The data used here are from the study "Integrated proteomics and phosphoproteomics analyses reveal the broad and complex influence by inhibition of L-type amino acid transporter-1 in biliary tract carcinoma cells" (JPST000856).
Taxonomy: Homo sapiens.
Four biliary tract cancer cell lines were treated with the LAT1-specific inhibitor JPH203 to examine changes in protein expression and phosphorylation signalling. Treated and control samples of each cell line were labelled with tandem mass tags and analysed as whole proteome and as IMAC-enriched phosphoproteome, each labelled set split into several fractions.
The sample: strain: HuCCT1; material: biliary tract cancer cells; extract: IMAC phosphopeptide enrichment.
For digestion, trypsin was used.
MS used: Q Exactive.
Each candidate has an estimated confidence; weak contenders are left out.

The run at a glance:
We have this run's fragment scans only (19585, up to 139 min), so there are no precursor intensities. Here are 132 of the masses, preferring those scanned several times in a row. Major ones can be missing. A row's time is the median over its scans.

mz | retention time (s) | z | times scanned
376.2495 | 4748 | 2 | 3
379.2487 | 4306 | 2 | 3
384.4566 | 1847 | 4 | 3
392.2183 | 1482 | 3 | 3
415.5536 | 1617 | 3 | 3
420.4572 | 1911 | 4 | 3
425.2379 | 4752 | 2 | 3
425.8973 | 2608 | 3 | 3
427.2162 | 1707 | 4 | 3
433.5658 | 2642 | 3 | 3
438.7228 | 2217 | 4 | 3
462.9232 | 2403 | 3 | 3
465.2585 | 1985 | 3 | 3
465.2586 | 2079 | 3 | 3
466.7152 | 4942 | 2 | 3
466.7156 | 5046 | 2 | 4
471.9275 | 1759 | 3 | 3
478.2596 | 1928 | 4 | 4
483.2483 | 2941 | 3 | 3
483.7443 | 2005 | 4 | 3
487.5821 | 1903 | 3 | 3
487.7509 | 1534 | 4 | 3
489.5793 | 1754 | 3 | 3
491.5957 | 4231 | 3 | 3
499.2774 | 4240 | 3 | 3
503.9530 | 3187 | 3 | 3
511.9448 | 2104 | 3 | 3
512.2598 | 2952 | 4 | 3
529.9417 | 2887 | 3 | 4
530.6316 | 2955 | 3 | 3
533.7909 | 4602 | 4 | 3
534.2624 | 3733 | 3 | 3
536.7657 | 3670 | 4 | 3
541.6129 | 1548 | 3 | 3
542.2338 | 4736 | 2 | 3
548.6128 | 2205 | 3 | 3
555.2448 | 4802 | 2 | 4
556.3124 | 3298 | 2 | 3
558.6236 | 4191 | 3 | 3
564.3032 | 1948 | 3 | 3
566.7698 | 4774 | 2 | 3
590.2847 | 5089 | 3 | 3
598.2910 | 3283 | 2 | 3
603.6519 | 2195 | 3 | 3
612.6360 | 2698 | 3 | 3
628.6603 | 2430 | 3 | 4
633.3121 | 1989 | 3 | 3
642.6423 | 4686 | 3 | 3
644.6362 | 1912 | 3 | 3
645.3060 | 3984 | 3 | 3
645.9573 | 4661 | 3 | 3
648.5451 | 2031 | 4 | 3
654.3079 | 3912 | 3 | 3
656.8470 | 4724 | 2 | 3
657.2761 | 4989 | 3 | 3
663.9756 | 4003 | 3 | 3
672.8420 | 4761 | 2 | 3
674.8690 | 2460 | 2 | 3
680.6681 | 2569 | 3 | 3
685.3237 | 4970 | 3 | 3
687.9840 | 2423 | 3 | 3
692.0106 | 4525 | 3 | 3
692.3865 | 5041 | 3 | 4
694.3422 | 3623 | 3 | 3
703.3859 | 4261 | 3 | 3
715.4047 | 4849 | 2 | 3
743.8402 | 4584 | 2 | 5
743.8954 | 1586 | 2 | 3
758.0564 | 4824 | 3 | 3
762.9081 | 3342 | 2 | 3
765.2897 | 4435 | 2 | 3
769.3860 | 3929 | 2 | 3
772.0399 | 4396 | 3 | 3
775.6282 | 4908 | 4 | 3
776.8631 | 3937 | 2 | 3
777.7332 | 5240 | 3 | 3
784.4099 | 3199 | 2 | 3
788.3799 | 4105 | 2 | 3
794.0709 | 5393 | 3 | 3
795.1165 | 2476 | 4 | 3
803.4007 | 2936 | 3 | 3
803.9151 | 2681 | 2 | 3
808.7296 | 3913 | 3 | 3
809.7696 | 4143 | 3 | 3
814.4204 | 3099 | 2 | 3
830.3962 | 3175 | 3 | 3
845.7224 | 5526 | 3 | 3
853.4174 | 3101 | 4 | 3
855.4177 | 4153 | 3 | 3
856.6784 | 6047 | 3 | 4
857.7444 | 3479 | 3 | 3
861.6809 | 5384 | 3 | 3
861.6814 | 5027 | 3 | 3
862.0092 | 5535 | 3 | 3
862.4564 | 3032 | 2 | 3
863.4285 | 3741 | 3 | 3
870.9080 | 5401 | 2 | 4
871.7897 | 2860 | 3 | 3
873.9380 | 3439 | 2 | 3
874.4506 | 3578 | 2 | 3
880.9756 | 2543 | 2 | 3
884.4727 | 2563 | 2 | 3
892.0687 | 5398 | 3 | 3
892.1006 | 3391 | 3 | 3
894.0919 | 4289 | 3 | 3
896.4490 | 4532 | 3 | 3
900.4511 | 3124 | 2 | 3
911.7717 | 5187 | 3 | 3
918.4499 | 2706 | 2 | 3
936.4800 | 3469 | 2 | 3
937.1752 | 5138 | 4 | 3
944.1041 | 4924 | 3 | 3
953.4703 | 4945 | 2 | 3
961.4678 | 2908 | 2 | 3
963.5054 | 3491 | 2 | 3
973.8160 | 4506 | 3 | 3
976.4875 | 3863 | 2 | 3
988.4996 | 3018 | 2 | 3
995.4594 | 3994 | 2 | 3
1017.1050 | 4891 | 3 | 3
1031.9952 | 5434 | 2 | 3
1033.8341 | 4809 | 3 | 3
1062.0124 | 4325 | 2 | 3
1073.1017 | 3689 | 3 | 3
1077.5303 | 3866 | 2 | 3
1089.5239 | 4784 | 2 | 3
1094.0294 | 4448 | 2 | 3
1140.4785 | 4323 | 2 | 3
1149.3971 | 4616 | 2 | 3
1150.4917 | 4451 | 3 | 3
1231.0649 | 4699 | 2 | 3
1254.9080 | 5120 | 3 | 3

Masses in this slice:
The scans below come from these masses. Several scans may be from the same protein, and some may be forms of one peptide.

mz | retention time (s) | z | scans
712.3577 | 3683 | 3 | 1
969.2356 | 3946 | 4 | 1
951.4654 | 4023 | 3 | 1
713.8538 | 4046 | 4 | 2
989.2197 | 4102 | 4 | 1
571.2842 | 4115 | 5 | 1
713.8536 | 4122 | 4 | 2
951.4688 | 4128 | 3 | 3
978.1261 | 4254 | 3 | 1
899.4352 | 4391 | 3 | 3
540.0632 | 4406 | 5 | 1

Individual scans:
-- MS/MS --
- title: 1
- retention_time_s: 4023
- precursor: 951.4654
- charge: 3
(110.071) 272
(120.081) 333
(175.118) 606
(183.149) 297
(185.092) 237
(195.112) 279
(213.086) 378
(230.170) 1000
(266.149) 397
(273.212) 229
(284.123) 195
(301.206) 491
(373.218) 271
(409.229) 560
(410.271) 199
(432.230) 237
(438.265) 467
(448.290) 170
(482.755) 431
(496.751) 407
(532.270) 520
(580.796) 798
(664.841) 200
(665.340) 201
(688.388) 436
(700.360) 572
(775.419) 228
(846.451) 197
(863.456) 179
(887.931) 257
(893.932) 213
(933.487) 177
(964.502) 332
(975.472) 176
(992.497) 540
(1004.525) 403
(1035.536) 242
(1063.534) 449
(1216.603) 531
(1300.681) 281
Proposed sequence: [TMT6plex]-RDFTNEAPPAPLPDASASPLS[Phospho]PHR
Est. probability: 0.98
Lower-ranked matches: none in contention
Protein: Myosin phosphatase Rho-interacting protein (MPRIP, Q6WCQ1)
Matched peaks: 110.07 is Imm-H | 120.08 is Imm-F | 175.12 is y1 | 185.09 is internal SP | 195.11 is internal PP | 213.09 is internal PD | 230.17 is intact tag | 266.15 is internal APP | 284.12 is internal PDA | 409.23 is y3 | 432.23 is b5++ | 496.75 is b6++ | 532.27 is b7++ | 580.80 is b8++ | 664.84 is b10++ | 665.34 is b10++ M+1 | 688.39 is y6-H3PO4 | 775.42 is y7-H3PO4 | 846.45 is y8-H3PO4 | 863.46 is b5 | 933.49 is y9-H3PO4 | 964.50 is a6 | 975.47 is b6-NH3 | 992.50 is b6 | 1004.53 is y10-H3PO4 | 1035.54 is a7 | 1063.53 is b7 | 1216.60 is y12-H3PO4

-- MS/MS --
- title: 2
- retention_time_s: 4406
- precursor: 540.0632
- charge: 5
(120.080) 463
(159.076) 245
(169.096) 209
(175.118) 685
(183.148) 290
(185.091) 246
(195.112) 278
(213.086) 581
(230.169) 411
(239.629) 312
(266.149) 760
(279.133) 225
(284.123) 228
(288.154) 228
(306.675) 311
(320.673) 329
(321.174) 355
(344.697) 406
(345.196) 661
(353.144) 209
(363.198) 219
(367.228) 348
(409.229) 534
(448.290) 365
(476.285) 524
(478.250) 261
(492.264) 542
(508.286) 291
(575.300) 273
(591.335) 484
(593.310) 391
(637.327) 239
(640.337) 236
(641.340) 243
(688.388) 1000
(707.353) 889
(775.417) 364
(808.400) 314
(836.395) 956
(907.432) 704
Compared with scan 1, this peptide measures about 156.09 Da lighter. Recurring here: scan 1's y1 and y3. Shifted by that mass: that scan's b5 to 707.35 (b4 here), b6 to 836.40 (b5 here), b7 to 907.43 (b6 here).
Proposed sequence: [TMT6plex]-DFTNEAPPAPLPDASASPLS[Phospho]PHR
Est. probability: 0.99
Lower-ranked matches: none in contention
Protein: Myosin phosphatase Rho-interacting protein (MPRIP, Q6WCQ1)
Matched peaks: 120.08 is Imm-F | 159.08 is internal AS | 169.10 is internal AP | 175.12 is y1 | 185.09 is internal SP | 195.11 is internal PP | 213.09 is internal PD | 230.17 is intact tag | 239.63 is y4-H3PO4++ | 266.15 is internal APP | 284.12 is internal PDA | 344.70 is y6-H3PO4++ | 345.20 is b1 | 409.23 is y3 | 476.29 is internal PPAPL | 478.25 is y4-H3PO4 | 492.26 is b2 | 575.30 is b3-H2O | 591.34 is y5-H3PO4 | 593.31 is b3 | 688.39 is y6-H3PO4 | 707.35 is b4 | 775.42 is y7-H3PO4 | 808.40 is a5 | 836.40 is b5 | 907.43 is b6

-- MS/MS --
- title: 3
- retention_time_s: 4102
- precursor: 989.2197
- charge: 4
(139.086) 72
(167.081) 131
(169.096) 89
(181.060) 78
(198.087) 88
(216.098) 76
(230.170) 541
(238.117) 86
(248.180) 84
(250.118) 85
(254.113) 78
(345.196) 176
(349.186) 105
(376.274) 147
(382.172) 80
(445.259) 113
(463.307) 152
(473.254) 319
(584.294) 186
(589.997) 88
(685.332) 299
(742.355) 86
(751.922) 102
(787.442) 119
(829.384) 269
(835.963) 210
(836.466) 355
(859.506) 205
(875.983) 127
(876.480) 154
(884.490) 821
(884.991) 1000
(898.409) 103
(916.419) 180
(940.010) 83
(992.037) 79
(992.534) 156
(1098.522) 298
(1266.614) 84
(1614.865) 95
Proposed sequence: [TMT6plex]-DQPDGSSLS[Phospho]PAQS[Phospho]PSQSQPPAASSLREPGLESK[TMT6plex]
Est. probability: 0.80
Lower-ranked matches: [TMT6plex]-DQPDGSSLS[Phospho]PAQSPS[Phospho]QSQPPAASSLREPGLESK[TMT6plex] (confidence 0.15)
These differ only in where the modification sits.
Protein: Myosin phosphatase Rho-interacting protein (MPRIP, Q6WCQ1)
Matched peaks, assuming the first: 169.10 is internal PA | 198.09 is internal SQ-H2O | 216.10 is internal SQ | 230.17 is intact tag | 345.20 is b1 | 376.27 is y1 | 445.26 is a2 | 463.31 is y2 | 473.25 is b2 | 590.00 is y15+++ | 685.33 is b4 | 742.36 is b5 | 751.92 is y12++ | 787.44 is y13++ | 829.38 is b6 | 835.96 is y14++ | 836.47 is y14++ M+1 | 859.51 is y6 | 875.98 is y15-NH3++ | 876.48 is y15-NH3++ M+1 | 884.49 is y15++ | 884.99 is y15++ M+1 | 898.41 is b7-H2O | 916.42 is b7 | 940.01 is y16-NH3++ | 992.04 is y17++ | 992.53 is y17++ M+1 | 1098.52 is b9-H3PO4 | 1266.61 is b11-H3PO4

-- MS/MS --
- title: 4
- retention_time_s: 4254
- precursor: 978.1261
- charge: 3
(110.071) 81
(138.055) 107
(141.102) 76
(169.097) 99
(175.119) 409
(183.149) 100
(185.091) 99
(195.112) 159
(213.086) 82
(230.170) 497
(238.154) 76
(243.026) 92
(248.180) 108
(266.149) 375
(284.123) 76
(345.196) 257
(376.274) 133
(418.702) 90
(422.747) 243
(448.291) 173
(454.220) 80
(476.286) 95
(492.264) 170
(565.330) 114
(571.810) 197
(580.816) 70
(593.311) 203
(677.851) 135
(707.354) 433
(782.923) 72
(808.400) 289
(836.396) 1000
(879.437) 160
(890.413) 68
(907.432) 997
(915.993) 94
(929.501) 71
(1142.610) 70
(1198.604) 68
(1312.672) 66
Relative to scan 2, this peptide measures about 236.08 Da heavier. Recurring here: scan 2's b1, b2, b3, b4, b5, b6 and y1.
Proposed sequence: [TMT6plex]-DFTNEAPPAPLPDASAS[Phospho]PLS[Phospho]PHRR
Est. probability: 0.75
Lower-ranked matches: [TMT6plex]-DFTNEAPPAPLPDAS[Phospho]ASPLS[Phospho]PHRR (confidence 0.15)
These differ only in where the modification sits.
Protein: Myosin phosphatase Rho-interacting protein (MPRIP, Q6WCQ1)
Matched peaks, assuming the first: 110.07 is Imm-H | 141.10 is internal AP-CO | 169.10 is internal AP | 175.12 is y1 | 185.09 is internal PD-CO | 195.11 is internal PP | 213.09 is internal PD | 230.17 is intact tag | 266.15 is internal APP | 284.12 is internal PDA | 345.20 is b1 | 422.75 is y7-H3PO4++ | 476.29 is internal PPAPL | 492.26 is b2 | 565.33 is y4 | 593.31 is b3 | 707.35 is b4 | 808.40 is a5 | 836.40 is b5 | 879.44 is a6 | 890.41 is b6-NH3 | 907.43 is b6

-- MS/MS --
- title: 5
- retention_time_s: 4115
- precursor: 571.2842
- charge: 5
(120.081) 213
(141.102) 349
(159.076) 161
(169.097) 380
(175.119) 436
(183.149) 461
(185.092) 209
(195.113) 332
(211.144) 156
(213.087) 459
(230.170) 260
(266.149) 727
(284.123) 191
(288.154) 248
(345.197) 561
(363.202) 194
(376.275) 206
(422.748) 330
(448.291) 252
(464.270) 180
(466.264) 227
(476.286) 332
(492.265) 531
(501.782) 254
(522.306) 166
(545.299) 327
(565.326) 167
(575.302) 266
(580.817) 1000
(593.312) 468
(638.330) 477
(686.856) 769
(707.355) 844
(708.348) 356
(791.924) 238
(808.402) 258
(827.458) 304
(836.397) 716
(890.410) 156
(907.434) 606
Relative to scan 2, the neutral mass is about 156.11 Da heavier. Recurring here: scan 2's b1, b2, b3, b4, b5, b6 and y1. Shifted by that mass: scan 2's y3 to 565.33 (y4 here).
Proposed sequence: [TMT6plex]-DFTNEAPPAPLPDASASPLS[Phospho]PHRR
Est. probability: 0.90
Lower-ranked matches: [TMT6plex]-DFTNEAPPAPLPDASAS[Phospho]PLSPHRR (confidence 0.10)
These differ only in where the modification sits.
Protein: Myosin phosphatase Rho-interacting protein (MPRIP, Q6WCQ1)
Matched peaks, assuming the first: 120.08 is Imm-F | 141.10 is internal AP-CO | 159.08 is internal AS | 169.10 is internal AP | 175.12 is y1 | 183.15 is internal PL-CO | 185.09 is internal SP | 195.11 is internal PP | 211.14 is internal PL | 213.09 is internal PD | 230.17 is intact tag | 266.15 is internal APP | 284.12 is internal PDA | 345.20 is b1 | 363.20 is internal PPAP | 422.75 is y7-H3PO4++ | 464.27 is a2 | 466.26 is y8-H3PO4++ | 476.29 is internal PPAPL | 492.27 is b2 | 501.78 is y9-H3PO4++ | 545.30 is y10-H3PO4++ | 565.33 is y4 | 575.30 is b3-H2O | 580.82 is y11-H3PO4++ | 593.31 is b3 | 638.33 is y12-H3PO4++ | 686.86 is y13-H3PO4++ | 707.36 is b4 | 791.92 is y15-H3PO4++ | 808.40 is a5 | 836.40 is b5 | 890.41 is b6-NH3 | 907.43 is b6

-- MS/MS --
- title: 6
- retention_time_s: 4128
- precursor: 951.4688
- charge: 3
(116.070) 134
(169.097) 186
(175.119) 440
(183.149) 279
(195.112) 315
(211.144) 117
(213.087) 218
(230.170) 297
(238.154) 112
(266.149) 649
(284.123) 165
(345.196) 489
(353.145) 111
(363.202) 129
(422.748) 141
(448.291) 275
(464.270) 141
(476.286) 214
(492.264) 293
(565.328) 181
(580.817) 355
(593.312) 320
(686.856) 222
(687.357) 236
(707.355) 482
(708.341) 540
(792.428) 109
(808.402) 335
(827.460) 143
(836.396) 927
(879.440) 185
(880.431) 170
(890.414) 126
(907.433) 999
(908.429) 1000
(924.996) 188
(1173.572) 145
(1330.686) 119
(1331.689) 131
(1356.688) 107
The same neutral mass as scan 5, in a different charge state and at about the same time. The peaks in common include that scan's b1, b2, b3, b4, b5, b6, y1 and y4.
Proposed sequence: [TMT6plex]-DFTNEAPPAPLPDASASPLS[Phospho]PHRR
Est. probability: 0.80
Lower-ranked matches: [TMT6plex]-DFTNEAPPAPLPDASAS[Phospho]PLSPHRR (confidence 0.10); [TMT6plex]-DFTNEAPPAPLPDAS[Phospho]ASPLSPHRR (confidence 0.05)
These differ only in where the modification sits.
Protein: Myosin phosphatase Rho-interacting protein (MPRIP, Q6WCQ1)
Matched peaks, assuming the first: 169.10 is internal AP | 175.12 is y1 | 183.15 is internal PL-CO | 195.11 is internal PP | 211.14 is internal PL | 213.09 is internal PD | 230.17 is intact tag | 266.15 is internal APP | 284.12 is internal PDA | 345.20 is b1 | 363.20 is internal PPAP | 422.75 is y7-H3PO4++ | 464.27 is a2 | 476.29 is internal PPAPL | 492.26 is b2 | 565.33 is y4 | 580.82 is y11-H3PO4++ | 593.31 is b3 | 686.86 is y13-H3PO4++ | 687.36 is y13-H3PO4++ M+1 | 707.36 is b4 | 808.40 is a5 | 836.40 is b5 | 879.44 is a6 | 890.41 is b6-NH3 | 907.43 is b6 | 908.43 is b6 M+1

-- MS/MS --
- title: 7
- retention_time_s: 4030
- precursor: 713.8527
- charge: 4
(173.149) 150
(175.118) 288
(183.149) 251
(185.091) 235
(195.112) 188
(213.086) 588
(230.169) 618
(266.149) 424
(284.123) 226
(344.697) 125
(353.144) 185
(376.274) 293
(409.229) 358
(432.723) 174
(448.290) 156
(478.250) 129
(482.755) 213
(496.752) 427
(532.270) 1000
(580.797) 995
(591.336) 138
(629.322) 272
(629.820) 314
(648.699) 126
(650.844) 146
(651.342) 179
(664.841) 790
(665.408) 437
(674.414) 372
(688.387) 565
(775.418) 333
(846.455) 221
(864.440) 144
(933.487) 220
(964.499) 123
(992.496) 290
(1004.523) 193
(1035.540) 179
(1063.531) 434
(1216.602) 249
The same neutral mass as scan 1, in a different charge state and at about the same time. Recurring here: that scan's b6, b6++, b7, b7++, b8++, b10++, y1 and y3.
Proposed sequence: [TMT6plex]-RDFTNEAPPAPLPDASASPLS[Phospho]PHR
Est. probability: 0.99
Lower-ranked matches: none in contention
Protein: Myosin phosphatase Rho-interacting protein (MPRIP, Q6WCQ1)
Matched peaks: 175.12 is y1 | 185.09 is internal SP | 195.11 is internal PP | 213.09 is internal PD | 230.17 is intact tag | 266.15 is internal APP | 284.12 is internal PDA | 344.70 is y6-H3PO4++ | 409.23 is y3 | 478.25 is y4-H3PO4 | 496.75 is b6++ | 532.27 is b7++ | 580.80 is b8++ | 591.34 is y5-H3PO4 | 629.32 is b9++ | 629.82 is b9++ M+1 | 664.84 is b10++ | 688.39 is y6-H3PO4 | 775.42 is y7-H3PO4 | 846.46 is y8-H3PO4 | 933.49 is y9-H3PO4 | 964.50 is a6 | 992.50 is b6 | 1004.52 is y10-H3PO4 | 1035.54 is a7 | 1063.53 is b7 | 1216.60 is y12-H3PO4

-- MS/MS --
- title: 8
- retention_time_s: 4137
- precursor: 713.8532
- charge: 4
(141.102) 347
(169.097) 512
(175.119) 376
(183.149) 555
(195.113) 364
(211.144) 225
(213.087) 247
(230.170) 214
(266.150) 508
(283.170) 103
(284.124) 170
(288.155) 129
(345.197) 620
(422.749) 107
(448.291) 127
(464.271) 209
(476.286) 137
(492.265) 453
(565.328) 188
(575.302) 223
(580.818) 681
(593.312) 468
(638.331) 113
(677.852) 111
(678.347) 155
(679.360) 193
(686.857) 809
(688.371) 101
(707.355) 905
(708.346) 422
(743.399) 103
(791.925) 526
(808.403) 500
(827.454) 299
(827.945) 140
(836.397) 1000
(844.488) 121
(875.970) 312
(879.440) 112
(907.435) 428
The same neutral mass as scan 5, at another charge and at about the same time. The peaks in common include that scan's b1, b2, b3, b4, b5, b6, y1 and y4.
Proposed sequence: [TMT6plex]-DFTNEAPPAPLPDASASPLS[Phospho]PHRR
Est. probability: 0.90
Lower-ranked matches: [TMT6plex]-DFTNEAPPAPLPDASAS[Phospho]PLSPHRR (confidence 0.05)
These differ only in where the modification sits.
Protein: Myosin phosphatase Rho-interacting protein (MPRIP, Q6WCQ1)
Matched peaks, assuming the first: 141.10 is internal AP-CO | 169.10 is internal AP | 175.12 is y1 | 183.15 is internal PL-CO | 195.11 is internal PP | 211.14 is internal PL | 213.09 is internal PD | 230.17 is intact tag | 266.15 is internal APP | 283.17 is y4++ | 284.12 is internal PDA | 345.20 is b1 | 422.75 is y7-H3PO4++ | 464.27 is a2 | 476.29 is internal PPAPL | 492.27 is b2 | 565.33 is y4 | 575.30 is b3-H2O | 580.82 is y11-H3PO4++ | 593.31 is b3 | 638.33 is y12-H3PO4++ | 679.36 is a4 | 686.86 is y13-H3PO4++ | 707.36 is b4 | 743.40 is y14-H3PO4++ | 791.93 is y15-H3PO4++ | 808.40 is a5 | 836.40 is b5 | 844.49 is y7-H3PO4 | 875.97 is y17-H3PO4++ | 879.44 is a6 | 907.44 is b6

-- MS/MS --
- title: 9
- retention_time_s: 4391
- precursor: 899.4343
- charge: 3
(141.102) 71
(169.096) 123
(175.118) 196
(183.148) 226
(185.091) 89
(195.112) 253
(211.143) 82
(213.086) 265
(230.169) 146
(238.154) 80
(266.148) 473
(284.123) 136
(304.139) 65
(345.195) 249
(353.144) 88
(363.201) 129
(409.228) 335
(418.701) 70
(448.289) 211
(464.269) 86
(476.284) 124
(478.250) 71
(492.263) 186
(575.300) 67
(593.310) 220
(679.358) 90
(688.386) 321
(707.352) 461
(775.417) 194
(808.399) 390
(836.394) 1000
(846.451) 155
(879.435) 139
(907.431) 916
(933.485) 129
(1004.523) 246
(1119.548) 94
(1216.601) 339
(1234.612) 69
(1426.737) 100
Same neutral mass as scan 2, at another charge and at about the same time. The peaks in common include scan 2's b1, b2, b3, b4, b5, b6, y1 and y3.
Proposed sequence: [TMT6plex]-DFTNEAPPAPLPDASASPLS[Phospho]PHR
Est. probability: 0.99
Lower-ranked matches: none in contention
Protein: Myosin phosphatase Rho-interacting protein (MPRIP, Q6WCQ1)
Matched peaks: 141.10 is internal AP-CO | 169.10 is internal AP | 175.12 is y1 | 183.15 is internal PL-CO | 185.09 is internal SP | 195.11 is internal PP | 211.14 is internal PL | 213.09 is internal PD | 230.17 is intact tag | 266.15 is internal APP | 284.12 is internal PDA | 345.20 is b1 | 363.20 is internal PPAP | 409.23 is y3 | 464.27 is a2 | 476.28 is internal PPAPL | 478.25 is y4-H3PO4 | 492.26 is b2 | 575.30 is b3-H2O | 593.31 is b3 | 679.36 is a4 | 688.39 is y6-H3PO4 | 707.35 is b4 | 775.42 is y7-H3PO4 | 808.40 is a5 | 836.39 is b5 | 846.45 is y8-H3PO4 | 879.44 is a6 | 907.43 is b6 | 933.49 is y9-H3PO4 | 1004.52 is y10-H3PO4 | 1119.55 is y11-H3PO4 | 1216.60 is y12-H3PO4 | 1426.74 is y14-H3PO4

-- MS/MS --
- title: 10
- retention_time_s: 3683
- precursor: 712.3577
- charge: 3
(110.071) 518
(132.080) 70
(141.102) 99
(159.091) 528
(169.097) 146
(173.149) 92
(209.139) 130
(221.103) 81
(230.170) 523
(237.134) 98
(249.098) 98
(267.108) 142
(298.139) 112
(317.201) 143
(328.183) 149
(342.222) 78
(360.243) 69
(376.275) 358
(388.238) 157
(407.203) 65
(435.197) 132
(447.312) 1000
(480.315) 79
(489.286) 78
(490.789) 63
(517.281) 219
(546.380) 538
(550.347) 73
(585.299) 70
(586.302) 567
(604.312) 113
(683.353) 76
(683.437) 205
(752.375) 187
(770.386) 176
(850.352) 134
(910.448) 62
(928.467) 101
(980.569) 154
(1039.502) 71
Proposed sequence: [TMT6plex]-SAES[Phospho]PSWTPAEHVAK[TMT6plex]
Est. probability: 0.65
Lower-ranked matches: [TMT6plex]-SAESPS[Phospho]WTPAEHVAK[TMT6plex] (confidence 0.20); [TMT6plex]-SAESPSWT[Phospho]PAEHVAK[TMT6plex] (confidence 0.15)
These differ only in where the modification sits.
Protein: Origin recognition complex subunit 1 (ORC1, Q13415)
Matched peaks, assuming the first: 110.07 is Imm-H | 141.10 is internal PA-CO | 159.09 is Imm-W | 169.10 is internal PA | 209.14 is internal HV-CO | 230.17 is intact tag | 237.13 is internal HV | 249.10 is internal EH-H2O | 267.11 is internal EH | 298.14 is internal PAE | 317.20 is b1 | 342.22 is y4++ | 360.24 is a2 | 376.28 is y1 | 388.24 is b2 | 435.20 is internal PAEH | 447.31 is y2 | 489.29 is a3 | 490.79 is y7++ | 517.28 is b3 | 546.38 is y3 | 586.30 is b4-H3PO4 | 683.35 is b5-H3PO4 | 683.44 is y4 | 770.39 is b6-H3PO4 | 850.35 is b6-H2O | 980.57 is y7

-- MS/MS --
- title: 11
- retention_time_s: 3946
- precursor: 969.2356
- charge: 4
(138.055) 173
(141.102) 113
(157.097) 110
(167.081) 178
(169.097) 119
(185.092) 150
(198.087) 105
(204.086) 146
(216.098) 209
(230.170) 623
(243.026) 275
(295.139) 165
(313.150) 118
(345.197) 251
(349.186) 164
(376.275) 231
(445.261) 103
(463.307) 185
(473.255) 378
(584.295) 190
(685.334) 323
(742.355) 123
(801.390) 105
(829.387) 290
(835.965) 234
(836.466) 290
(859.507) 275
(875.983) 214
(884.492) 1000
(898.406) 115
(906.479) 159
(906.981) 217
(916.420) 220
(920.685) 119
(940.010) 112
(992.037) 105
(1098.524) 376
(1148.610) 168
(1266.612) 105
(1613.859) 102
Proposed sequence: [TMT6plex]-DQPDGSSLS[Phospho]PAQSPSQSQPPAASSLREPGLESK[TMT6plex]
Est. probability: 0.80
Lower-ranked matches: [TMT6plex]-DQPDGSSLSPAQS[Phospho]PSQSQPPAASSLREPGLESK[TMT6plex] (confidence 0.05)
These differ only in where the modification sits.
Protein: Myosin phosphatase Rho-interacting protein (MPRIP, Q6WCQ1)
Matched peaks, assuming the first: 141.10 is internal PA-CO | 157.10 is internal SP-CO | 167.08 is internal SP-H2O | 169.10 is internal PA | 185.09 is internal SP | 198.09 is internal QS-H2O | 216.10 is internal QS | 230.17 is intact tag | 295.14 is internal QSP-H2O | 313.15 is internal QSP | 345.20 is b1 | 376.28 is y1 | 445.26 is a2 | 463.31 is y2 | 473.26 is b2 | 685.33 is b4 | 742.36 is b5 | 801.39 is a6 | 829.39 is b6 | 835.97 is y14++ | 836.47 is y14++ M+1 | 859.51 is y6 | 875.98 is y15-NH3++ | 884.49 is y15++ | 898.41 is b7-H2O | 916.42 is b7 | 940.01 is y16-NH3++ | 992.04 is y17++ | 1098.52 is b9-H3PO4 | 1266.61 is b11-H3PO4

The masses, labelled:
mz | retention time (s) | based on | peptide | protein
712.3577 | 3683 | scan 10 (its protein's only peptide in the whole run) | [TMT6plex]-SAES[Phospho]PSWTPAEHVAK[TMT6plex] (site uncertain) | ORC1 (rests on one peptide)
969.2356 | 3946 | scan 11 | [TMT6plex]-DQPDGSSLS[Phospho]PAQSPSQSQPPAASSLREPGLESK[TMT6plex] (site uncertain) | MPRIP
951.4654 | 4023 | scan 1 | [TMT6plex]-RDFTNEAPPAPLPDASASPLS[Phospho]PHR | MPRIP
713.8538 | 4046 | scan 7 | [TMT6plex]-RDFTNEAPPAPLPDASASPLS[Phospho]PHR | MPRIP
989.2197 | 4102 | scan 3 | [TMT6plex]-DQPDGSSLS[Phospho]PAQS[Phospho]PSQSQPPAASSLREPGLESK[TMT6plex] (site uncertain) | MPRIP
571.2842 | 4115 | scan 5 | [TMT6plex]-DFTNEAPPAPLPDASASPLS[Phospho]PHRR (site uncertain) | MPRIP
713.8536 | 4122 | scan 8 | [TMT6plex]-DFTNEAPPAPLPDASASPLS[Phospho]PHRR (site uncertain) | MPRIP
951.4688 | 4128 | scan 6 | [TMT6plex]-DFTNEAPPAPLPDASASPLS[Phospho]PHRR (site uncertain) | MPRIP
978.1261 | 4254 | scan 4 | [TMT6plex]-DFTNEAPPAPLPDASAS[Phospho]PLS[Phospho]PHRR (site uncertain) | MPRIP
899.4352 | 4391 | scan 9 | [TMT6plex]-DFTNEAPPAPLPDASASPLS[Phospho]PHR | MPRIP
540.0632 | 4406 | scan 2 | [TMT6plex]-DFTNEAPPAPLPDASASPLS[Phospho]PHR | MPRIP

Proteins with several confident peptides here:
- Scans 1, 2, 3, 4, 5, 6, 7, 8, 9 and 11: 4 peptides of Myosin phosphatase Rho-interacting protein (MPRIP, Q6WCQ1). These scans cover residues 212-244 and 345-369 of its 1025 residues.